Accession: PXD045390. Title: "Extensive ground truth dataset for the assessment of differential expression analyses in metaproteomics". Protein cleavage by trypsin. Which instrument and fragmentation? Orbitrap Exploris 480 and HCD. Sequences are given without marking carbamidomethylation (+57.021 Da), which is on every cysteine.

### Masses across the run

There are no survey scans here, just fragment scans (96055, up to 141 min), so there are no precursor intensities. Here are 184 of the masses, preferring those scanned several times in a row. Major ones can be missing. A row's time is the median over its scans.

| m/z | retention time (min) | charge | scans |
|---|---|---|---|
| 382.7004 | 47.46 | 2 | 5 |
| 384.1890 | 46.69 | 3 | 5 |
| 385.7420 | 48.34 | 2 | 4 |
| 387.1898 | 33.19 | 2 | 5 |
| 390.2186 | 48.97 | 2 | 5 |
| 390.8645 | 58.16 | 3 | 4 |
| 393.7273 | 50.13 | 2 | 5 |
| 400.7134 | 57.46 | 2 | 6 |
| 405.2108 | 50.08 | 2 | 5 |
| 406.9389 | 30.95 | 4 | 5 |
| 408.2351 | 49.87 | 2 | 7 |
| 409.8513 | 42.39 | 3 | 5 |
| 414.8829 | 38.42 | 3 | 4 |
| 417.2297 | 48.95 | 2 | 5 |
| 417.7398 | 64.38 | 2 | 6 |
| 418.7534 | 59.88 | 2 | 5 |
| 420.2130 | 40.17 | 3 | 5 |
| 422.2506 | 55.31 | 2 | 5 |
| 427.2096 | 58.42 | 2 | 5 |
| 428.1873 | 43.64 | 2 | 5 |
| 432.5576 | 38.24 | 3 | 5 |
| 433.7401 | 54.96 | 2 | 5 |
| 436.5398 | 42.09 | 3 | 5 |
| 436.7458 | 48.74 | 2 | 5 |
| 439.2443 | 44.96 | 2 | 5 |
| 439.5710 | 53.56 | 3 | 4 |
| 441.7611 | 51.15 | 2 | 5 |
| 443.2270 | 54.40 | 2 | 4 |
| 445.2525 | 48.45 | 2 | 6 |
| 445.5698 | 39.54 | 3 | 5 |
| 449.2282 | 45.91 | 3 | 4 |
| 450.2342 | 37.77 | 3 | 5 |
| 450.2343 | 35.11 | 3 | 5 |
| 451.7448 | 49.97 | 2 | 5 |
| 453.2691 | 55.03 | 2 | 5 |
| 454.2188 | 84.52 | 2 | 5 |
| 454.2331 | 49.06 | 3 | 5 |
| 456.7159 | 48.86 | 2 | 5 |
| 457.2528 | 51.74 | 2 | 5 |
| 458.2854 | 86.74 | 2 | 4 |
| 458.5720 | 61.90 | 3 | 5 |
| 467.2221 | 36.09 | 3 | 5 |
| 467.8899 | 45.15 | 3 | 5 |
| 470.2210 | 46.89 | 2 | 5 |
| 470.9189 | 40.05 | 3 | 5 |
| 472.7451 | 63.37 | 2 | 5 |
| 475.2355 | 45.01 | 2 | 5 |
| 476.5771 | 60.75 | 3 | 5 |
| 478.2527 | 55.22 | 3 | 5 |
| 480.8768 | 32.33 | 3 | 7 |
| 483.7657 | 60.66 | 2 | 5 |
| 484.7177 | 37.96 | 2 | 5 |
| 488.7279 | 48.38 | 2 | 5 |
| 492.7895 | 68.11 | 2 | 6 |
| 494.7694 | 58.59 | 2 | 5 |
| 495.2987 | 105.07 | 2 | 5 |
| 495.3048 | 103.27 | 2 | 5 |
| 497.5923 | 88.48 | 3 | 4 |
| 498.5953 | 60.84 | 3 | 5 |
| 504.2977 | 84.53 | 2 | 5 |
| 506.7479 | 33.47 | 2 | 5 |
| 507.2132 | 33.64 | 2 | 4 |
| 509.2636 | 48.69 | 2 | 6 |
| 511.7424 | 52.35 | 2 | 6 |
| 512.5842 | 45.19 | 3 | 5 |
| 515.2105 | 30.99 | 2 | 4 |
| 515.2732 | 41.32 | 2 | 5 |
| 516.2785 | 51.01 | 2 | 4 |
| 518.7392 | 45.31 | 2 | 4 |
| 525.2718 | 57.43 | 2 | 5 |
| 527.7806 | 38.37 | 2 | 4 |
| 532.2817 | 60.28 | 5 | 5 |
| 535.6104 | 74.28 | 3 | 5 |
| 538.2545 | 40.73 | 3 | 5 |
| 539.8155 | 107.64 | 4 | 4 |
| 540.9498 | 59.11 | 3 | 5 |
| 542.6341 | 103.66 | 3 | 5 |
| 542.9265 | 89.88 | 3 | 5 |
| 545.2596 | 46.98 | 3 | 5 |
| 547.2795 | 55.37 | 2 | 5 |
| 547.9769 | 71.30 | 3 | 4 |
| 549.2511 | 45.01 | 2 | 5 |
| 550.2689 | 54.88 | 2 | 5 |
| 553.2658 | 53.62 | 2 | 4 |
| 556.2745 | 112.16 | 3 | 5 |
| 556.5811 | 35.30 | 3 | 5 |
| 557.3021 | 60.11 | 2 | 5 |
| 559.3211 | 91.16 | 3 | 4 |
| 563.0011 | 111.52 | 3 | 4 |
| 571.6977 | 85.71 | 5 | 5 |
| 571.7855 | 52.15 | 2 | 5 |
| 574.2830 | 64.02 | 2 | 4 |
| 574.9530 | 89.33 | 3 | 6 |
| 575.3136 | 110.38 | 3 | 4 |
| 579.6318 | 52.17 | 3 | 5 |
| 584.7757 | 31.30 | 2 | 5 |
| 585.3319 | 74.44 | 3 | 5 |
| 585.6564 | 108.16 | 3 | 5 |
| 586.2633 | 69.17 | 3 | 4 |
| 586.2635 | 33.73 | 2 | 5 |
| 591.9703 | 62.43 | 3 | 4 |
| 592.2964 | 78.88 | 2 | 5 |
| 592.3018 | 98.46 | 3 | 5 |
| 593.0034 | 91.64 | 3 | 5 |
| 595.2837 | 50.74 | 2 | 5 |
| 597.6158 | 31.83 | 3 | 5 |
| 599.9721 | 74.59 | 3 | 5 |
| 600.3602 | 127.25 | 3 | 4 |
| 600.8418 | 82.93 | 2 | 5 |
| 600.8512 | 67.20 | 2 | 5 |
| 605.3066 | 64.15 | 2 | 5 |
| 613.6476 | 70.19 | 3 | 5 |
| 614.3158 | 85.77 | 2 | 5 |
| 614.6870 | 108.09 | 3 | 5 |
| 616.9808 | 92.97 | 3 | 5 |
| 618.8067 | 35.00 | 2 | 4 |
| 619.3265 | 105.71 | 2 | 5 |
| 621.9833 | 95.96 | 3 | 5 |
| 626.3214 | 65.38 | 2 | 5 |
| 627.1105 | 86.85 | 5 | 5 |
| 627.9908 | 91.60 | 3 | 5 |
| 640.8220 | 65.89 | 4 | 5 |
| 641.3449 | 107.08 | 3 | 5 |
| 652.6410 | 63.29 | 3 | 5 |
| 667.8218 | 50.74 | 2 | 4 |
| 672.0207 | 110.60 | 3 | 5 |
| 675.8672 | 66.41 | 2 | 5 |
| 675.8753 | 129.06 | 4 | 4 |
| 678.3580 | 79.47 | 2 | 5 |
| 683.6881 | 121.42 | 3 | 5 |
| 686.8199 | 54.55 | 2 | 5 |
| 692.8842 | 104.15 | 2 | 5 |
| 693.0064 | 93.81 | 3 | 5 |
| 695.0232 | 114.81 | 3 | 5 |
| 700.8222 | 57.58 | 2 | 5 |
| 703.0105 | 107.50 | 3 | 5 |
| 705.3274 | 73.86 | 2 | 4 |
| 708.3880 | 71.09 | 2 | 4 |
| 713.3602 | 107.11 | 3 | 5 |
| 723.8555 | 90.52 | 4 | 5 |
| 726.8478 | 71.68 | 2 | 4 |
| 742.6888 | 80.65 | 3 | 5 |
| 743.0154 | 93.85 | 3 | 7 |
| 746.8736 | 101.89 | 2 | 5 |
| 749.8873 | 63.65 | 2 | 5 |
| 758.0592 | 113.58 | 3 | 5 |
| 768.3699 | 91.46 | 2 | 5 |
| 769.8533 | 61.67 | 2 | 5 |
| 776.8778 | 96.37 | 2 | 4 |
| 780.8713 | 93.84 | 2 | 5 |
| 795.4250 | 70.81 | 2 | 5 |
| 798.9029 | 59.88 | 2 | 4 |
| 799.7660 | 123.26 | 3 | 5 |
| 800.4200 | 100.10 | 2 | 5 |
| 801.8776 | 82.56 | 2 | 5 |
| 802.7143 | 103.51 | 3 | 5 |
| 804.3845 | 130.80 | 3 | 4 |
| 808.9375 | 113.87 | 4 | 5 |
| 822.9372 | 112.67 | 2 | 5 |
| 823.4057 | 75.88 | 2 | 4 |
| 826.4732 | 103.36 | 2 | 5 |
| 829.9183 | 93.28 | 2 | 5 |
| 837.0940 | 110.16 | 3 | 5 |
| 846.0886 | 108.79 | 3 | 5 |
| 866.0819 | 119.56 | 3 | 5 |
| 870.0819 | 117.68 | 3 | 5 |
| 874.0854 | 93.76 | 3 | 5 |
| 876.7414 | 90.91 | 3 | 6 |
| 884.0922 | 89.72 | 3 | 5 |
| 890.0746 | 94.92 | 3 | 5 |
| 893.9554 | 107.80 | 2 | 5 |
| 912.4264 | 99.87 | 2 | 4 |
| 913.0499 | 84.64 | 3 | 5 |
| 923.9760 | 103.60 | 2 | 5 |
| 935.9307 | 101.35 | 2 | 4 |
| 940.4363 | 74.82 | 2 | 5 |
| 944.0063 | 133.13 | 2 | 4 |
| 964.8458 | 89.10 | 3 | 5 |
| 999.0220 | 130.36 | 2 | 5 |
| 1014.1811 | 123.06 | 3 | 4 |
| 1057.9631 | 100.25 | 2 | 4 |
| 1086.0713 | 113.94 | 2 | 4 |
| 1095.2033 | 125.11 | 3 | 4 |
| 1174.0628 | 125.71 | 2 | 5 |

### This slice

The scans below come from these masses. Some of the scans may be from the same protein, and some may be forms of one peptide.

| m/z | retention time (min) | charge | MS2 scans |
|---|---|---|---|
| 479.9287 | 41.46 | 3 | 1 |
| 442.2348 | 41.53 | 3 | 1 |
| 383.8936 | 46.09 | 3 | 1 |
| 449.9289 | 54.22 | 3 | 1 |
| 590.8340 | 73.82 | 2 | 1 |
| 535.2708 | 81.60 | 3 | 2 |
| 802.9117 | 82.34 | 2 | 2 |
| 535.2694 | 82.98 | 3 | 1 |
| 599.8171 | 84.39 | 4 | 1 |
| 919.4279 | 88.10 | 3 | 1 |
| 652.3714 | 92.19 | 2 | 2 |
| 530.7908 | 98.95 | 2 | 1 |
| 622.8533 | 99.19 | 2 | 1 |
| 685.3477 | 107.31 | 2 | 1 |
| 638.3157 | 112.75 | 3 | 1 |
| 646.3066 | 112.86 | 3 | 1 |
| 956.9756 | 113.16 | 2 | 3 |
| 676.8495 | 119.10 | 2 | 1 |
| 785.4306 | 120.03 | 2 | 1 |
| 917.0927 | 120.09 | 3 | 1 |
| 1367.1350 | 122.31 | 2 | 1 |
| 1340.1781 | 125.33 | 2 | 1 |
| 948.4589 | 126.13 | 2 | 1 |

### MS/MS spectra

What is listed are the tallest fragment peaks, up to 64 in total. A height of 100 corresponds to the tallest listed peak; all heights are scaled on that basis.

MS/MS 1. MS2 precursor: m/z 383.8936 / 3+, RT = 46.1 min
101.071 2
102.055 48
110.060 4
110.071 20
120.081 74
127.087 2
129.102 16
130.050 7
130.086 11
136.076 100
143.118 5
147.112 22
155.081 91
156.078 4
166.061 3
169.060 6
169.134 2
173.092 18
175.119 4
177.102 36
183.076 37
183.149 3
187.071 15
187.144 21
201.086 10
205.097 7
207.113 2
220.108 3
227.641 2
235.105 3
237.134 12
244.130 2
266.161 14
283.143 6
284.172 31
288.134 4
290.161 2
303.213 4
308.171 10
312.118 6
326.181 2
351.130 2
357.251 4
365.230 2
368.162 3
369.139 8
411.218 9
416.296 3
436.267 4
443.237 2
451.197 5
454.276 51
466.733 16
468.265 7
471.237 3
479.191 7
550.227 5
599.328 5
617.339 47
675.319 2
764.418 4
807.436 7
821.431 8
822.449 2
Interpretation: TIKDEFLKR [uncertain]
Annotation: 102.055 = imm. E, 120.081 = imm. F, 175.119 = y1, 187.144 = a2, 303.213 = y2, 416.296 = y3, 468.265 = y7++, 807.436 = y6

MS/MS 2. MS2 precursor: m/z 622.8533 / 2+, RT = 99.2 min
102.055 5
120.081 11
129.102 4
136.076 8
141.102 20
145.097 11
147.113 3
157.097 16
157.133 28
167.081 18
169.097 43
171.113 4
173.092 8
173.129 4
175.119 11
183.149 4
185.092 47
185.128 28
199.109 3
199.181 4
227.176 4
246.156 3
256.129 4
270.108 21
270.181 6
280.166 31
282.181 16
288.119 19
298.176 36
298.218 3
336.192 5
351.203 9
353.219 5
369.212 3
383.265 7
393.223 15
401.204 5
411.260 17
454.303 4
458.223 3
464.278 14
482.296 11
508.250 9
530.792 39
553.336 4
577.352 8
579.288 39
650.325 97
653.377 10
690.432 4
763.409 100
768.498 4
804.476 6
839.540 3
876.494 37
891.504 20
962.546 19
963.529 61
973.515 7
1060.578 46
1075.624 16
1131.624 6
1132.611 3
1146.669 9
Interpretation: IAPSILAADFAR [secure]
Annotation: 120.081 = imm. F, 141.102 = internal-AP-CO, 157.097 = internal-PS-CO, 157.133 = a2, 167.081 = internal-PS-H2O, 169.097 = internal-AP, 175.119 = y1, 185.092 = internal-PS, 185.128 = b2, 199.181 = internal-IL-CO, 227.176 = internal-IL, 246.156 = y2, 256.129 = internal-APS, 280.166 = internal-PSI-H2O, 282.181 = b3, 298.176 = internal-PSI, 351.203 = b4-H2O, 369.212 = b4, 393.223 = y3, 411.260 = internal-PSIL, 454.303 = a5, 482.296 = b5, 508.250 = y4, 530.792 = y10++, 553.336 = internal-PSILAA, 579.288 = y5, 650.325 = y6, 763.409 = y7, 876.494 = y8, 963.529 = y9, 1060.578 = y10, 1131.624 = y11

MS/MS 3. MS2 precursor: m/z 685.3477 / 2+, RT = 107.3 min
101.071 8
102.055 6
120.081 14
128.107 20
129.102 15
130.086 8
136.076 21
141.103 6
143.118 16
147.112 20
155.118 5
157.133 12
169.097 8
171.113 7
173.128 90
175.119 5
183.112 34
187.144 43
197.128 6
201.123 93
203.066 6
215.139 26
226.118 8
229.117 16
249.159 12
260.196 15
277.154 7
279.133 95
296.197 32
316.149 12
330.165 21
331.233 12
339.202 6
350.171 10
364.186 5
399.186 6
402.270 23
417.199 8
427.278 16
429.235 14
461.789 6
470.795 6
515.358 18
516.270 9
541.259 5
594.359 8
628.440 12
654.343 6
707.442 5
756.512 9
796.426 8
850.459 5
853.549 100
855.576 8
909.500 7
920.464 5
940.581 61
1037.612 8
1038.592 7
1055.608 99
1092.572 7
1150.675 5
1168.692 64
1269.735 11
Interpretation: TVYVGM[Oxidation]GPVVAPY as its M+1 isotope [favoured]
Annotation: 136.076 = imm. Y, 173.128 = a2, 183.112 = b2-H2O, 201.123 = b2, 279.133 = y2, 296.197 = internal-PVV, 350.171 = y3, 364.186 = b3

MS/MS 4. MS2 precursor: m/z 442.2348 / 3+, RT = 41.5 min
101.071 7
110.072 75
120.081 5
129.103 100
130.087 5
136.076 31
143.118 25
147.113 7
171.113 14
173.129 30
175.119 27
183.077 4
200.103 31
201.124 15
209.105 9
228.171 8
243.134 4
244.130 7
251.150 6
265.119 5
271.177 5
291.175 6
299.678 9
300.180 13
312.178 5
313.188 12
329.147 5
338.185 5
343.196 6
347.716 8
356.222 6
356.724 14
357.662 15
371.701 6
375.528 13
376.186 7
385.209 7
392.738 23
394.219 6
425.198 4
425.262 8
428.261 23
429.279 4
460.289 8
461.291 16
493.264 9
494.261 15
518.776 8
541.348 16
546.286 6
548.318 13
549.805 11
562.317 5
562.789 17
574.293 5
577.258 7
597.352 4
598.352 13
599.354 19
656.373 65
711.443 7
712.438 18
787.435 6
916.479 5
Interpretation: TVHAEAGPHLHR [secure]
Annotation: 110.072 = imm. H, 173.129 = a2, 175.119 = y1, 201.124 = b2, 312.178 = y2, 329.147 = internal-AEAG, 338.185 = b3, 375.528 = y10+++, 394.219 = y7++, 425.262 = y3, 494.261 = y9++, 562.317 = y4, 562.789 = y10++, 787.435 = y7, 916.479 = y8

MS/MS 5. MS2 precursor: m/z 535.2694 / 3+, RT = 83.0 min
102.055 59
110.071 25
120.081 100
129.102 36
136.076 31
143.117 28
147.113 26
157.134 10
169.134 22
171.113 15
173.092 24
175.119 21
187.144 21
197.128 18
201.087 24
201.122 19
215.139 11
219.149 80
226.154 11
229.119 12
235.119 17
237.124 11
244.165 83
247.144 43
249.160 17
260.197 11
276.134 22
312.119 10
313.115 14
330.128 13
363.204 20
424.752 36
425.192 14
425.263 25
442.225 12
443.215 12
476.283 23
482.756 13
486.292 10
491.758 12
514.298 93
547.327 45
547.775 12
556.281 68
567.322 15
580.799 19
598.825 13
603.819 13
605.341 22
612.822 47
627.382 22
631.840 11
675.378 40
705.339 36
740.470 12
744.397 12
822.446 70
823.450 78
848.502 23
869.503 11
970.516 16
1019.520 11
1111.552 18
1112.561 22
Interpretation: ENSLAALEHYSELK [uncertain]
Annotation: 102.055 = a1, 110.071 = imm. H, 129.102 = y1-H2O, 136.076 = imm. Y, 147.113 = y1, 260.197 = y2, 313.115 = b3-H2O, 580.799 = y10++

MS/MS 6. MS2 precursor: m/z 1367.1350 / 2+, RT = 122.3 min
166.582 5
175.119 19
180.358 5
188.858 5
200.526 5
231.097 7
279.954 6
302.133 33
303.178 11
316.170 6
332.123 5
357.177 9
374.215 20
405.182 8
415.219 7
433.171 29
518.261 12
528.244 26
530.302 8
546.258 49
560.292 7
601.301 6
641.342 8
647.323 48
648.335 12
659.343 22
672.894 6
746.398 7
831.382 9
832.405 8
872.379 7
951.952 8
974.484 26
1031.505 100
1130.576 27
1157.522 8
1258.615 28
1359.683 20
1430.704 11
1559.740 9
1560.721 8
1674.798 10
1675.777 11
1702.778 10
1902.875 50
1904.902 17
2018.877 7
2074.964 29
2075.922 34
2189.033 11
Interpretation: TEAMLIGDPMDEATQVGPMVSWAQR [secure]
Annotation: 175.119 = y1, 231.097 = b2, 302.133 = b3, 303.178 = y2, 316.170 = internal-AML, 374.215 = y3, 405.182 = a4, 433.171 = b4, 518.261 = a5, 528.244 = b5-H2O, 546.258 = b5, 560.292 = y4, 641.342 = b6-H2O, 647.323 = y5, 659.343 = b6, 746.398 = y6, 831.382 = b8, 951.952 = y17++, 974.484 = y8, 1031.505 = y9, 1130.576 = y10, 1258.615 = y11, 1359.683 = y12, 1430.704 = y13, 1559.740 = y14, 1674.798 = y15, 1702.778 = b16, 1902.875 = y17, 2074.964 = y19

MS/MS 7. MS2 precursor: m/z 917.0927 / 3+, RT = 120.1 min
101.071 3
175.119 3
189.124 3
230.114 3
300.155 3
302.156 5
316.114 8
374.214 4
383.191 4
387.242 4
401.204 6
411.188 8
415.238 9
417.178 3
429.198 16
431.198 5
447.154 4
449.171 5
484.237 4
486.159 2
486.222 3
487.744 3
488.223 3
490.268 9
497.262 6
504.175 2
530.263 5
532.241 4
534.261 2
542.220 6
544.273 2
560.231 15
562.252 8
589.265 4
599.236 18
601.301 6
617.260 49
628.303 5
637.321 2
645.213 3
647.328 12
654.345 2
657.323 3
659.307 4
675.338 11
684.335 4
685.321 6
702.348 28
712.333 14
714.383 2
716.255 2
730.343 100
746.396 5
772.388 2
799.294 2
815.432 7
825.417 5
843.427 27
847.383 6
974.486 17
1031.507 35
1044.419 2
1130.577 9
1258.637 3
Relative to scan 6, this peptide measures about 16.00 Da heavier. Recurring here: scan 6's y1, y3, y5, y6, y8, y9, y10 and y11. Shifted by that mass: that scan's b4 to 449.171, b5 to 562.252, b6 to 675.338, b8 to 847.383.
Interpretation: TEAM[Oxidation]LIGDPMDEATQVGPMVSWAQR [secure]
Annotation: 101.071 = imm. Q, 175.119 = y1, 316.114 = internal-DEA, 374.214 = y3, 383.191 = internal-IGDP, 447.154 = internal-MDEA, 449.171 = b4, 487.744 = y8++, 534.261 = a5, 562.252 = b5, 647.328 = y5, 657.323 = b6-H2O, 675.338 = b6, 746.396 = y6, 847.383 = b8, 974.486 = y8, 1031.507 = y9, 1130.577 = y10, 1258.637 = y11

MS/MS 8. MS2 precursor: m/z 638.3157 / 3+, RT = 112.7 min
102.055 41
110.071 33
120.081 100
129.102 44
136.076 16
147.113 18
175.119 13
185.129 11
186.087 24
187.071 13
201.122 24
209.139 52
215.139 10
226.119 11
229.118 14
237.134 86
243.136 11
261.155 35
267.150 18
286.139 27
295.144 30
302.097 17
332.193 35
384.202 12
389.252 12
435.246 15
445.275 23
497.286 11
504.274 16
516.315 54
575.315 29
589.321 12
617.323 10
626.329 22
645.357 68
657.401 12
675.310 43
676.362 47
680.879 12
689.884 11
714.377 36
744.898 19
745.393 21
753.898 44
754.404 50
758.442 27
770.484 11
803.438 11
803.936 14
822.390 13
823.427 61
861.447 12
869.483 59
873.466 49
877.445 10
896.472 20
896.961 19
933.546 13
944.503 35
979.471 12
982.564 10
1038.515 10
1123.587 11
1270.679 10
Interpretation: ANASEFGLSGGVFTADLTR [probable]
Annotation: 102.055 = imm. E, 120.081 = imm. F, 175.119 = y1, 186.087 = b2, 389.252 = y3, 504.274 = y4, 575.315 = y5, 676.362 = y6, 823.427 = y7, 1123.587 = y11
Apparently also in the isolation window: HVFLEKPPGATLSEVADLEALANK, charge 4, m/z 638.09; its peaks: 147.113 = y1, 237.134 = b2, 261.155 = y2, 332.193 = y3, 384.202 = b3, 445.275 = y4, 497.286 = b4, 516.315 = y5, 626.329 = b5, 645.357 = y6, 758.442 = y7, 873.466 = y8, 944.503 = y9

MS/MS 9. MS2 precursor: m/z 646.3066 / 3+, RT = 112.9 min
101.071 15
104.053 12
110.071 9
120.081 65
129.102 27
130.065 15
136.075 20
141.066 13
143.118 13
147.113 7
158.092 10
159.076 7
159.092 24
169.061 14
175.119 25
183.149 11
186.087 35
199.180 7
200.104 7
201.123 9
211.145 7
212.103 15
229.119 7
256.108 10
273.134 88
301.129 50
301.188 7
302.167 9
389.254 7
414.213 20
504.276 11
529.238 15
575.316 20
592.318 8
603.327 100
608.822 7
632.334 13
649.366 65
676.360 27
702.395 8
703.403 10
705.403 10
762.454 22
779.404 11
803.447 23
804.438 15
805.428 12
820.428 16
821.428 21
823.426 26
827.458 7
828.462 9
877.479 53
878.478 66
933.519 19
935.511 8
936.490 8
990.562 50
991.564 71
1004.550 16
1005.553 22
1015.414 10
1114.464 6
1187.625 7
Interpretation: ANASEFGLSGGVFTADLTR + an aluminium ion in place of three protons (+23.958 Da) (site open) [uncertain]
Annotation: 120.081 = imm. F, 158.092 = a2, 169.061 = b2-NH3, 175.119 = y1, 186.087 = b2, 389.254 = y3, 504.276 = y4, 575.316 = y5, 676.360 = y6, 805.428 = y7-H2O, 823.426 = y7, 1015.414 = b11, 1114.464 = b12

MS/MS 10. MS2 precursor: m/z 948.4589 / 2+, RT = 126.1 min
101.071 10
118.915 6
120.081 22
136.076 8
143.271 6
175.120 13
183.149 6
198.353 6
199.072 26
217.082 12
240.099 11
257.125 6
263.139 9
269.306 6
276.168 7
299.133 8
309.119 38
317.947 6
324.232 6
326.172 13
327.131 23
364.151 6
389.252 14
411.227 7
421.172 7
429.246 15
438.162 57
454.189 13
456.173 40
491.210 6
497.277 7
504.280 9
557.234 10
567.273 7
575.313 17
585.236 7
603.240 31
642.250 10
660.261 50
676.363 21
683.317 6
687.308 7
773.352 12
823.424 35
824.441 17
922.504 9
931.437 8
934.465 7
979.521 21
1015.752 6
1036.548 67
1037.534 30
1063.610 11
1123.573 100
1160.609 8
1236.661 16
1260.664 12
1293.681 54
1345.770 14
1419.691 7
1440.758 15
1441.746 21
Compared with scan 8, the neutral mass is about 17.02 Da lighter. The peaks in common include that scan's y1, y3, y4, y5, y6, y7 and y11.
Interpretation: AN[Ammonia-loss]ASEFGLSGGVFTADLTR [favoured]
Annotation: 120.081 = imm. F, 175.120 = y1, 199.072 = internal-SE-H2O, 217.082 = internal-SE, 240.099 = b3, 276.168 = y2, 309.119 = b4-H2O, 327.131 = b4, 364.151 = internal-SEF, 389.252 = y3, 421.172 = internal-SEFG, 438.162 = b5-H2O, 456.173 = b5, 504.280 = y4, 575.313 = y5, 585.236 = b6-H2O, 603.240 = b6, 642.250 = b7-H2O, 660.261 = b7, 676.363 = y6, 773.352 = b8, 823.424 = y7, 922.504 = y8, 979.521 = y9, 1036.548 = y10, 1123.573 = y11, 1236.661 = y12, 1293.681 = y13, 1440.758 = y14

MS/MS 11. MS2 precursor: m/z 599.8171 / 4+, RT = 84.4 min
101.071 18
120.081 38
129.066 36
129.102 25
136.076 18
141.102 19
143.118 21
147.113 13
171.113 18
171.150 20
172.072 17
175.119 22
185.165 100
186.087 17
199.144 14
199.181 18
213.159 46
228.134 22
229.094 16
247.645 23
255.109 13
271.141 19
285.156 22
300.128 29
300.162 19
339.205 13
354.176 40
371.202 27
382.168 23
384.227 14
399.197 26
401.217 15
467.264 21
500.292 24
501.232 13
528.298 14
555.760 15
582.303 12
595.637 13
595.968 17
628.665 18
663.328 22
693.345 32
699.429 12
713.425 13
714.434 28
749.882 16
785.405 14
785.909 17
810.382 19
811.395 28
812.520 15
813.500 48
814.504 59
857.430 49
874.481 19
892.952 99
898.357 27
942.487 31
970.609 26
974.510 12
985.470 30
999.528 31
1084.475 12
Interpretation: AGGNVLVAGSAIFKGDTVEDYRR as its M+1 isotope [secure]
Annotation: 101.071 = a2, 120.081 = imm. F, 129.066 = b2, 136.076 = imm. Y, 175.119 = y1, 186.087 = b3, 228.134 = internal-VAG, 229.094 = internal-GGN, 247.645 = y3++, 271.141 = internal-GNV, 300.128 = b4, 371.202 = a5, 382.168 = b5-NH3, 384.227 = internal-GNVL, 399.197 = b5, 555.760 = y9++, 595.637 = y16+++, 595.968 = y16+++ isotope, 628.665 = y17+++, 693.345 = y11++, 749.882 = y12++, 785.405 = y13++, 785.909 = y13++ isotope, 857.430 = y15++, 892.952 = y16++, 942.487 = y17++

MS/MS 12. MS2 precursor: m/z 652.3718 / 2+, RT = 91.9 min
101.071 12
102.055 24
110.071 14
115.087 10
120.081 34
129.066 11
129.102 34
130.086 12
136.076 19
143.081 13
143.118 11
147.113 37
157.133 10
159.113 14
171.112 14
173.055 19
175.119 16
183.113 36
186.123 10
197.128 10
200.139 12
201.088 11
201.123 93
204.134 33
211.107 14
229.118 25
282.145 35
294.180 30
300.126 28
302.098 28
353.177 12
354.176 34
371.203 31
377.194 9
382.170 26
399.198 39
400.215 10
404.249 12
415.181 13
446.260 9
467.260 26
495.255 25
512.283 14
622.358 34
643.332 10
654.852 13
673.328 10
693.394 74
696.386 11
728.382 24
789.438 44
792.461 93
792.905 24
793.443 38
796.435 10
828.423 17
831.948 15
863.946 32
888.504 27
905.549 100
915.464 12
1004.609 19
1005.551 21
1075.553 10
Interpretation: AGGNVLVAGSAIFK [secure]
Annotation: 101.071 = a2, 120.081 = imm. F, 129.066 = b2, 129.102 = y1-H2O, 130.086 = y1-NH3, 147.113 = y1, 294.180 = y2, 300.126 = b4, 371.203 = a5, 382.170 = b5-NH3, 399.198 = b5, 495.255 = b6-NH3, 512.283 = b6, 622.358 = y6, 693.394 = y7, 792.461 = y8, 905.549 = y9, 1004.609 = y10
Apparently also in the isolation window: GDELVTIEGLEK, charge 2, m/z 651.84; its peaks: 173.055 = b2, 302.098 = b3, 415.181 = b4, 446.260 = y4, 728.382 = b7, 789.438 = y7, 888.504 = y8

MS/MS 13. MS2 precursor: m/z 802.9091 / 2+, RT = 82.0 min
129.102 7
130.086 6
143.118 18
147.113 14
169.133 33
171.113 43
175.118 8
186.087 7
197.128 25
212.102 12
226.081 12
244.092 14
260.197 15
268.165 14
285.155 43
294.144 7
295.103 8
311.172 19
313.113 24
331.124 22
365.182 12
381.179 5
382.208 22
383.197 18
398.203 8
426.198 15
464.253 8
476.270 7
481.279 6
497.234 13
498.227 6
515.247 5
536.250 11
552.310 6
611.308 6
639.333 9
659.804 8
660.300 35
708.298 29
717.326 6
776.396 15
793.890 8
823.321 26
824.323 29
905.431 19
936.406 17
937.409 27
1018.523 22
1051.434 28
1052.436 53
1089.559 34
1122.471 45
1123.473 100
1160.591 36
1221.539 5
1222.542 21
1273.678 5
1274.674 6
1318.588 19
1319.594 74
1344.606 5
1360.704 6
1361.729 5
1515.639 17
Interpretation: ENSLAALEHYSELK as its M+1 isotope [secure]
Annotation: 129.102 = y1-H2O, 130.086 = y1-NH3, 147.113 = y1, 226.081 = b2-H2O, 244.092 = b2, 260.197 = y2, 313.113 = b3-H2O, 331.124 = b3, 426.198 = b4-H2O, 476.270 = y4, 497.234 = b5-H2O, 515.247 = b5, 639.333 = y5, 776.396 = y6, 793.890 = p-NH3++, 905.431 = y7, 1018.523 = y8, 1089.559 = y9, 1160.591 = y10, 1273.678 = y11, 1274.674 = y11 isotope, 1344.606 = b12, 1360.704 = y12

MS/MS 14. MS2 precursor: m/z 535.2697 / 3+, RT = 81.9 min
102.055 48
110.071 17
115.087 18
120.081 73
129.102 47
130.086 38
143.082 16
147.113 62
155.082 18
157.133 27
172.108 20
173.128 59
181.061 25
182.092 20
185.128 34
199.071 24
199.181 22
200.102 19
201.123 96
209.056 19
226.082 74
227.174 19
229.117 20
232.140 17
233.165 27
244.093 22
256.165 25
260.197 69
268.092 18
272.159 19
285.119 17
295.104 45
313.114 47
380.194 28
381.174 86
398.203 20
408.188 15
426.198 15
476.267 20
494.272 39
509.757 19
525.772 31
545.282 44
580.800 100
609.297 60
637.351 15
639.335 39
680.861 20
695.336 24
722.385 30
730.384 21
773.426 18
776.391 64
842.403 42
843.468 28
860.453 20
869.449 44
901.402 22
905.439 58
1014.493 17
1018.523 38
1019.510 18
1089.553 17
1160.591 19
Interpretation: ENSLAALEHYSELK [secure]
Annotation: 102.055 = a1, 110.071 = imm. H, 115.087 = internal-AA-CO, 129.102 = y1-H2O, 130.086 = y1-NH3, 143.082 = internal-AA, 147.113 = y1, 157.133 = internal-LA-CO, 173.128 = internal-SL-CO, 185.128 = internal-LA, 201.123 = internal-SL, 226.082 = b2-H2O, 244.093 = b2, 256.165 = internal-LAA, 260.197 = y2, 272.159 = internal-SLA, 313.114 = b3-H2O, 380.194 = y6-NH3++, 426.198 = b4-H2O, 476.267 = y4, 509.757 = y8++, 545.282 = y9++, 580.800 = y10++, 637.351 = y11++, 639.335 = y5, 680.861 = y12++, 776.391 = y6, 905.439 = y7, 1018.523 = y8, 1089.553 = y9, 1160.591 = y10
Apparently also in the isolation window: QAFLDYVGR, charge 2, m/z 534.78; its peaks: 200.102 = b2, 232.140 = y2, 494.272 = y4, 609.297 = y5, 722.385 = y6, 869.449 = y7

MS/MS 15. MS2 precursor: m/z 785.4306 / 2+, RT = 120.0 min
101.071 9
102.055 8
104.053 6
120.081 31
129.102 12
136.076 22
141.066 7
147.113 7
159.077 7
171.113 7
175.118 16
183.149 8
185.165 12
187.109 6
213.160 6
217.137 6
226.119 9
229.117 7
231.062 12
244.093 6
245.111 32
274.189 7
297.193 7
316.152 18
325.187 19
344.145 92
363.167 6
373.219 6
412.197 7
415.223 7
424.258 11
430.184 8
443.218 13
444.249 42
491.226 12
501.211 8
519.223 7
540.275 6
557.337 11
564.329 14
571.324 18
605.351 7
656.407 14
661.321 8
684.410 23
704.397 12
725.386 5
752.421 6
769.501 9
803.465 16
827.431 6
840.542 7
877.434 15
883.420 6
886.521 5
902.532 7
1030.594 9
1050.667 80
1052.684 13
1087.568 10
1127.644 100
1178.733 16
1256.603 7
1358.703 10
Interpretation: DDLVPGAVVFIPAEK [secure]
Annotation: 102.055 = imm. E, 120.081 = imm. F, 129.102 = y1-H2O, 147.113 = y1, 171.113 = internal-AV, 185.165 = internal-LV-CO, 213.160 = internal-LV, 226.119 = internal-PGA, 229.117 = internal-DL, 231.062 = b2, 316.152 = a3, 325.187 = internal-VPGA, 344.145 = b3, 424.258 = internal-PGAVV, 443.218 = b4, 444.249 = y4, 540.275 = b5, 557.337 = y5, 564.329 = y11++, 571.324 = internal-PGAVVF, 605.351 = y12-NH3++, 704.397 = y6, 803.465 = y7, 902.532 = y8, 1030.594 = y10, 1127.644 = y11

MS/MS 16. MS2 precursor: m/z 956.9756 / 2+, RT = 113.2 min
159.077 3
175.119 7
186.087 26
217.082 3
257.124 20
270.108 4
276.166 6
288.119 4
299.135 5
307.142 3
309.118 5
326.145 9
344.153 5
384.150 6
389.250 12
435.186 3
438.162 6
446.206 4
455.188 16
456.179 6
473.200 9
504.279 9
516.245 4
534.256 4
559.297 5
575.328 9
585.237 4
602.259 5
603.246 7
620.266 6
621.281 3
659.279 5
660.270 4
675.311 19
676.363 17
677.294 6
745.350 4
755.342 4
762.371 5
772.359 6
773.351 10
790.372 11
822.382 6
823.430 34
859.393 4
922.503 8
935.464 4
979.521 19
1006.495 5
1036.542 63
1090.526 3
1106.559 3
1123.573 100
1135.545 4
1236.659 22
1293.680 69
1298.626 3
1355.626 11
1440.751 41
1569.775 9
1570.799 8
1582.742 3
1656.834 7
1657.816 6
Same neutral mass as scan 8, in a different charge state and at about the same time. Recurring here: that scan's b2, y1, y3, y4, y6, y7 and y11.
Interpretation: ANASEFGLSGGVFTADLTR [secure]
Annotation: 159.077 = internal-AS, 175.119 = y1, 186.087 = b2, 217.082 = internal-SE, 257.124 = b3, 270.108 = internal-ASE-H2O, 276.166 = y2, 288.119 = internal-ASE, 326.145 = b4-H2O, 344.153 = b4, 389.250 = y3, 435.186 = internal-ASEF, 455.188 = b5-H2O, 456.179 = b5-NH3, 473.200 = b5, 504.279 = y4, 602.259 = b6-H2O, 603.246 = b6-NH3, 620.266 = b6, 659.279 = b7-H2O, 660.270 = b7-NH3, 676.363 = y6, 677.294 = b7, 772.359 = b8-H2O, 773.351 = b8-NH3, 790.372 = b8, 823.430 = y7, 859.393 = b9-H2O, 922.503 = y8, 979.521 = y9, 1036.542 = y10, 1090.526 = b12, 1106.559 = y11-NH3, 1123.573 = y11, 1236.659 = y12, 1293.680 = y13, 1440.751 = y14, 1569.775 = y15, 1656.834 = y16
Apparently also in the isolation window: ALM[Oxidation]NLGYEALFPAEACK, charge 2, m/z 957.46; its peaks: 307.142 = y2, 446.206 = b4, 675.311 = y6, 822.382 = y7, 935.464 = y8, 1135.545 = y10, 1355.626 = y12

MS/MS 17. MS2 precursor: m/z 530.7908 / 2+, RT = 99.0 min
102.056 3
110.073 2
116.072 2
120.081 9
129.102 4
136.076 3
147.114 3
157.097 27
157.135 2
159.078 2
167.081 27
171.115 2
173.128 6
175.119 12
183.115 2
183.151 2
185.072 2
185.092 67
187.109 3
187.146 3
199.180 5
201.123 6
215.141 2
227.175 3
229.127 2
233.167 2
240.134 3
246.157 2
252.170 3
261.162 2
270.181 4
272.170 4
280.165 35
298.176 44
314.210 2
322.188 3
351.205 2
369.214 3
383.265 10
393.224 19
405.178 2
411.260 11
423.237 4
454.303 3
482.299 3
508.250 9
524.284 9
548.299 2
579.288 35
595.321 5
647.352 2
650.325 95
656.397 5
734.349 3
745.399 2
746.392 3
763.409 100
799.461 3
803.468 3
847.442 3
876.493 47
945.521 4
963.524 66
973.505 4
Against scan 2, the neutral mass is about 184.12 Da lighter. Shared peaks include scan 2's y2, y3, y4, y5, y6, y7, y8 and y9. Moved by the same mass: scan 2's b4 to 185.092 (b2 here), b5 to 298.176 (b3 here).
Interpretation: PSILAADFAR [secure]
Annotation: 120.081 = imm. F, 157.097 = a2, 167.081 = b2-H2O, 173.128 = internal-SI-CO, 175.119 = y1, 185.092 = b2, 199.180 = internal-IL-CO, 201.123 = internal-SI, 227.175 = internal-IL, 229.127 = y2-NH3, 246.157 = y2, 270.181 = a3, 280.165 = b3-H2O, 298.176 = b3, 383.265 = a4, 393.224 = y3, 405.178 = internal-AADF, 411.260 = b4, 454.303 = a5, 482.299 = b5, 508.250 = y4, 579.288 = y5, 650.325 = y6, 745.399 = y7-H2O, 763.409 = y7, 876.493 = y8, 945.521 = y9-H2O, 963.524 = y9

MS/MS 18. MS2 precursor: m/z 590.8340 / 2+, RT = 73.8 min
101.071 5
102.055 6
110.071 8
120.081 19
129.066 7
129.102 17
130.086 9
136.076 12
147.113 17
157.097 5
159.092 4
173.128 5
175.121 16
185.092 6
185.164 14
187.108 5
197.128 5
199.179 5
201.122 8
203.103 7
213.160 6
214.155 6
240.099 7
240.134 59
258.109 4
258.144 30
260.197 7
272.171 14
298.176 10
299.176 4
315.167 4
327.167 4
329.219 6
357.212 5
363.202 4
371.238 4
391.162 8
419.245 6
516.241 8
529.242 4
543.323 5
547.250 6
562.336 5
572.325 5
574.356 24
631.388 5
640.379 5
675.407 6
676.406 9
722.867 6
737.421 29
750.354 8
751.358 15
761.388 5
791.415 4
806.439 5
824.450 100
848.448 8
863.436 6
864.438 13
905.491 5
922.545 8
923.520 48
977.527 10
Interpretation: GSIVSYGGTVLK [secure]
Annotation: 129.102 = y1-H2O, 130.086 = y1-NH3, 136.076 = imm. Y, 147.113 = y1, 173.128 = internal-SI-CO, 185.164 = internal-IV-CO, 187.108 = internal-VS, 201.122 = internal-SI, 213.160 = internal-IV, 240.134 = b3-H2O, 258.144 = b3, 260.197 = y2, 315.167 = internal-GGTV, 329.219 = a4, 357.212 = b4, 574.356 = y6, 737.421 = y7, 806.439 = y8-H2O, 824.450 = y8, 923.520 = y9

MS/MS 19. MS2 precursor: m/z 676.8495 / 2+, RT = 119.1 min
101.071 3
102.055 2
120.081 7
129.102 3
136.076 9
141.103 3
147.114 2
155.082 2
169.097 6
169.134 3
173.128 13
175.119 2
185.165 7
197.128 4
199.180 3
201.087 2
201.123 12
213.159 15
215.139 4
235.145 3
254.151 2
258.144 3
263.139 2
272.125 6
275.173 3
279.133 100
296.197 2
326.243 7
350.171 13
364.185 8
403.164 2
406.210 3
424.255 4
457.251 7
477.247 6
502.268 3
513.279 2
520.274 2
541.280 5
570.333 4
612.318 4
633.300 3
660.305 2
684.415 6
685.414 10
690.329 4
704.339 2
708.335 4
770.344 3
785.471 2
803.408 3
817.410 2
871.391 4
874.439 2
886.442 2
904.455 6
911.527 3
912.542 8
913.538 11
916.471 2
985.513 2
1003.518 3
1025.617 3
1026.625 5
Interpretation: TVYVGMGPVVAPY [secure]
Annotation: 136.076 = imm. Y, 141.103 = internal-AP-CO, 155.082 = internal-GP, 169.097 = internal-AP, 169.134 = internal-PV-CO, 173.128 = a2, 197.128 = internal-PV, 201.123 = b2, 235.145 = internal-VY-CO, 254.151 = internal-GPV, 263.139 = internal-VY, 279.133 = y2, 296.197 = internal-PVV, 350.171 = y3, 364.185 = b3, 502.268 = b5-H2O, 520.274 = b5, 633.300 = b6-H2O, 690.329 = b7-H2O, 708.335 = b7, 886.442 = b9-H2O, 904.455 = b9, 985.513 = b10-H2O, 1003.518 = b10

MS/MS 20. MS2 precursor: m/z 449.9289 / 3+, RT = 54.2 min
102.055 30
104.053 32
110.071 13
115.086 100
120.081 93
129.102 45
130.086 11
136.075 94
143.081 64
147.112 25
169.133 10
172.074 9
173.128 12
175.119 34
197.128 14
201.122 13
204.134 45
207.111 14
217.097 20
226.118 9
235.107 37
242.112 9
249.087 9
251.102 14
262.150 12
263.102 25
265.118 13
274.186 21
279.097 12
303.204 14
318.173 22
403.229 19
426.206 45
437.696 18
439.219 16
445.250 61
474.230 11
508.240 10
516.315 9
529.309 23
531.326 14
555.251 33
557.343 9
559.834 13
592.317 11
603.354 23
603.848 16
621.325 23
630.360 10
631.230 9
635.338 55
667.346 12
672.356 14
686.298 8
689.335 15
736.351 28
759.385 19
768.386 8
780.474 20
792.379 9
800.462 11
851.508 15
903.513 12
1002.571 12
Interpretation: AASGPLAHQVLVGK [secure]
Annotation: 110.071 = imm. H, 115.086 = a2, 129.102 = y1-H2O, 130.086 = y1-NH3, 143.081 = b2, 147.112 = y1, 204.134 = y2, 242.112 = internal-SGP, 303.204 = y3, 531.326 = y10++, 559.834 = y11++, 603.354 = y12++, 630.360 = y13-NH3++, 780.474 = y7, 851.508 = y8

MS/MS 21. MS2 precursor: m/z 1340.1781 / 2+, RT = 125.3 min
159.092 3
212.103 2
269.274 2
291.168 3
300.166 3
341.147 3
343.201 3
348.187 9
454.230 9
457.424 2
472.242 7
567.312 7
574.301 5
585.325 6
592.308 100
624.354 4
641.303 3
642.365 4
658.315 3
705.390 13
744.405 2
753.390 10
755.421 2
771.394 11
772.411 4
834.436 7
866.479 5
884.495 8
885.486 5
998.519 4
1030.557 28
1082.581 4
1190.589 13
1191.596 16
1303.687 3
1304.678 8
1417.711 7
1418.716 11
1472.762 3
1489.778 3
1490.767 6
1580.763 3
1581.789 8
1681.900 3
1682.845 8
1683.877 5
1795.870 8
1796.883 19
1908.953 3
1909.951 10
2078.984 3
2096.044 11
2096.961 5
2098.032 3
Interpretation: LEAGTLWINTYNLCPVEIPFGGSK [secure]
Annotation: 159.092 = imm. W, 291.168 = y3, 348.187 = y4, 454.230 = b5-H2O, 472.242 = b5, 567.312 = b6-H2O, 574.301 = y6-H2O, 585.325 = b6, 592.308 = y6, 705.390 = y7, 753.390 = b7-H2O, 771.394 = b7, 834.436 = y8, 866.479 = b8-H2O, 884.495 = b8, 998.519 = b9, 1030.557 = y10, 1190.589 = y11, 1191.596 = y11 isotope, 1303.687 = y12, 1417.711 = y13, 1418.716 = y13 isotope, 1472.762 = b13-NH3, 1489.778 = b13, 1580.763 = y14, 1795.870 = y16, 1908.953 = y17

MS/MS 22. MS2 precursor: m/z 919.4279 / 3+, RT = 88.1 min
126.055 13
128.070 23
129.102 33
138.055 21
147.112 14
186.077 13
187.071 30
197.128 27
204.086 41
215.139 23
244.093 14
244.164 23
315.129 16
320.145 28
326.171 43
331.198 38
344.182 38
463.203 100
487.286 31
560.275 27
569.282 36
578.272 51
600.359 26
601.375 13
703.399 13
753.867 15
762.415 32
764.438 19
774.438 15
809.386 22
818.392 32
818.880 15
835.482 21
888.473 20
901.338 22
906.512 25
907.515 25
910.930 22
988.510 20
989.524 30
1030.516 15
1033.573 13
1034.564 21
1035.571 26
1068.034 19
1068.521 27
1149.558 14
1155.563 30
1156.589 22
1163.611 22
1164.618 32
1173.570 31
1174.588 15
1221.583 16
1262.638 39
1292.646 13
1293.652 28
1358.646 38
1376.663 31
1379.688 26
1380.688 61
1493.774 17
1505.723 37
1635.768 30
Interpretation: GAGEGSYSWDLKPNSSMTNATVADAVK [probable]
Annotation: 129.102 = y1-H2O, 147.112 = y1, 315.129 = b4, 703.399 = y7, 774.438 = y8, 818.880 = b16++, 888.473 = y9, 989.524 = y10, 1068.034 = y20++, 1149.558 = y21++, 1221.583 = y23++, 1505.723 = y15
Apparently also in the isolation window: LTELSEEQAAYIGVSPK, charge 2, m/z 917.97; its peaks: 215.139 = b2, 244.164 = y2, 331.198 = y3, 344.182 = b3, 487.286 = y5, 1033.573 = y10

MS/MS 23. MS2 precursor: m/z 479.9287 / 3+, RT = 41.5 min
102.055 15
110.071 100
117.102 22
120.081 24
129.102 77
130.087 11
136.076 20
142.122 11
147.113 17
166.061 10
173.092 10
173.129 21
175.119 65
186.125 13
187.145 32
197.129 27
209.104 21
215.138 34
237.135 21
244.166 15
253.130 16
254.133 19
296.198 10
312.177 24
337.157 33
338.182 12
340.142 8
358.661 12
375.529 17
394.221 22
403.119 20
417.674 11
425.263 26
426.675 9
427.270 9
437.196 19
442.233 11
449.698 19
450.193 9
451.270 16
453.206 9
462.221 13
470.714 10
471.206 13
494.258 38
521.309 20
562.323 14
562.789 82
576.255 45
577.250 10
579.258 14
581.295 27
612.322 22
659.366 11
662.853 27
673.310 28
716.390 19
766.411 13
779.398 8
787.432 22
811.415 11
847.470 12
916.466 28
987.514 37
Compared with scan 4, this peptide measures about 113.08 Da heavier. Recurring here: scan 4's y3, y4, y7, y7++, y8, y9++, y10++ and y10+++. Shifted by that mass: scan 4's b3 to 451.270 (b4 here).
Interpretation: ITVHAEAGPHLHR [secure]
Annotation: 102.055 = imm. E, 110.071 = imm. H, 175.119 = y1, 187.145 = a2, 197.129 = b2-H2O, 209.104 = internal-HA, 215.138 = b2, 237.135 = internal-VH, 296.198 = b3-H2O, 312.177 = y2, 338.182 = internal-TVH, 375.529 = y10+++, 394.221 = y7++, 425.263 = y3, 442.233 = y12+++, 451.270 = b4, 494.258 = y9++, 562.323 = y4, 562.789 = y10++, 612.322 = y11++, 659.366 = y5, 662.853 = y12++, 716.390 = y6, 779.398 = b8, 787.432 = y7, 916.466 = y8, 987.514 = y9

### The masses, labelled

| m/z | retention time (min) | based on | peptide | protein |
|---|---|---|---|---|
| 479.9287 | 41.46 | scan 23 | ITVHAEAGPHLHR | rpe |
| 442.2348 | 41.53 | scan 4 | TVHAEAGPHLHR | rpe |
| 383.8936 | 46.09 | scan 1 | TIKDEFLKR (only a guess) | betB, if the peptide is right |
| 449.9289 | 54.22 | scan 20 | AASGPLAHQVLVGK | Conserved hypothetical exported protein (Q1MJY7) |
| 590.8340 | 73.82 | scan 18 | GSIVSYGGTVLK | Conserved hypothetical exported protein (Q1MJY7) |
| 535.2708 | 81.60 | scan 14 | ENSLAALEHYSELK | betB |
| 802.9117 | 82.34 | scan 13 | ENSLAALEHYSELK as its M+1 isotope | betB |
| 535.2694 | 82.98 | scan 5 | ENSLAALEHYSELK (uncertain) | betB, if the peptide is right |
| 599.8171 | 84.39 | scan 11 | AGGNVLVAGSAIFKGDTVEDYRR as its M+1 isotope | rpe |
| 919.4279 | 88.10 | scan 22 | GAGEGSYSWDLKPNSSMTNATVADAVK | Conserved hypothetical exported protein (Q1MJY7) |
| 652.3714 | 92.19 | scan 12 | AGGNVLVAGSAIFK | rpe |
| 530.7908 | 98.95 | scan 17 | PSILAADFAR | rpe |
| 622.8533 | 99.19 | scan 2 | IAPSILAADFAR | rpe |
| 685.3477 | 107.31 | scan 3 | TVYVGM[Oxidation]GPVVAPY as its M+1 isotope (uncertain) | betB, if the peptide is right |
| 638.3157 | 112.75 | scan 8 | ANASEFGLSGGVFTADLTR | betB |
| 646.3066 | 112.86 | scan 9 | ANASEFGLSGGVFTADLTR with an aluminium ion in place of three protons (+23.958 Da) (unlocalised) (only a guess) | betB, if the peptide is right |
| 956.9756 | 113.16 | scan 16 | ANASEFGLSGGVFTADLTR | betB |
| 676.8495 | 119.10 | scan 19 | TVYVGMGPVVAPY | betB |
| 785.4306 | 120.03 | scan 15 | DDLVPGAVVFIPAEK | Conserved hypothetical exported protein (Q1MJY7) |
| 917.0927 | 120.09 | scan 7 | TEAM[Oxidation]LIGDPMDEATQVGPMVSWAQR | betB |
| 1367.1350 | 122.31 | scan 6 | TEAMLIGDPMDEATQVGPMVSWAQR | betB |
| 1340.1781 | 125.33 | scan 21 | LEAGTLWINTYNLCPVEIPFGGSK | betB |
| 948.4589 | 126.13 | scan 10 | AN[Ammonia-loss]ASEFGLSGGVFTADLTR (uncertain) | betB, if the peptide is right |

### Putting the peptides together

- Scans 2, 4, 11, 12, 17 and 23: 6 peptides of Ribulose-phosphate 3-epimerase (rpe, Q1MG37, Rhizobium johnstonii). These scans cover residues 7-18, 89-101 and 189-211 of its 225 residues.
- Scans 6, 7, 8, 13, 14, 16, 19 and 21: 5 peptides of Betaine aldehyde dehydrogenase (betB, Q1MJU3, Rhizobium johnstonii). These scans cover residues 308-332, 405-423, 431-454 and 461-487 of its 487 residues. Scans 1, 3, 5, 9 and 10 may belong here too.
- Scans 15, 18, 20 and 22: 4 peptides of Conserved hypothetical exported protein (RL1227, Q1MJY7, Rhizobium johnstonii). These scans cover residues 40-51, 113-139 and 174-202 of its 209 residues.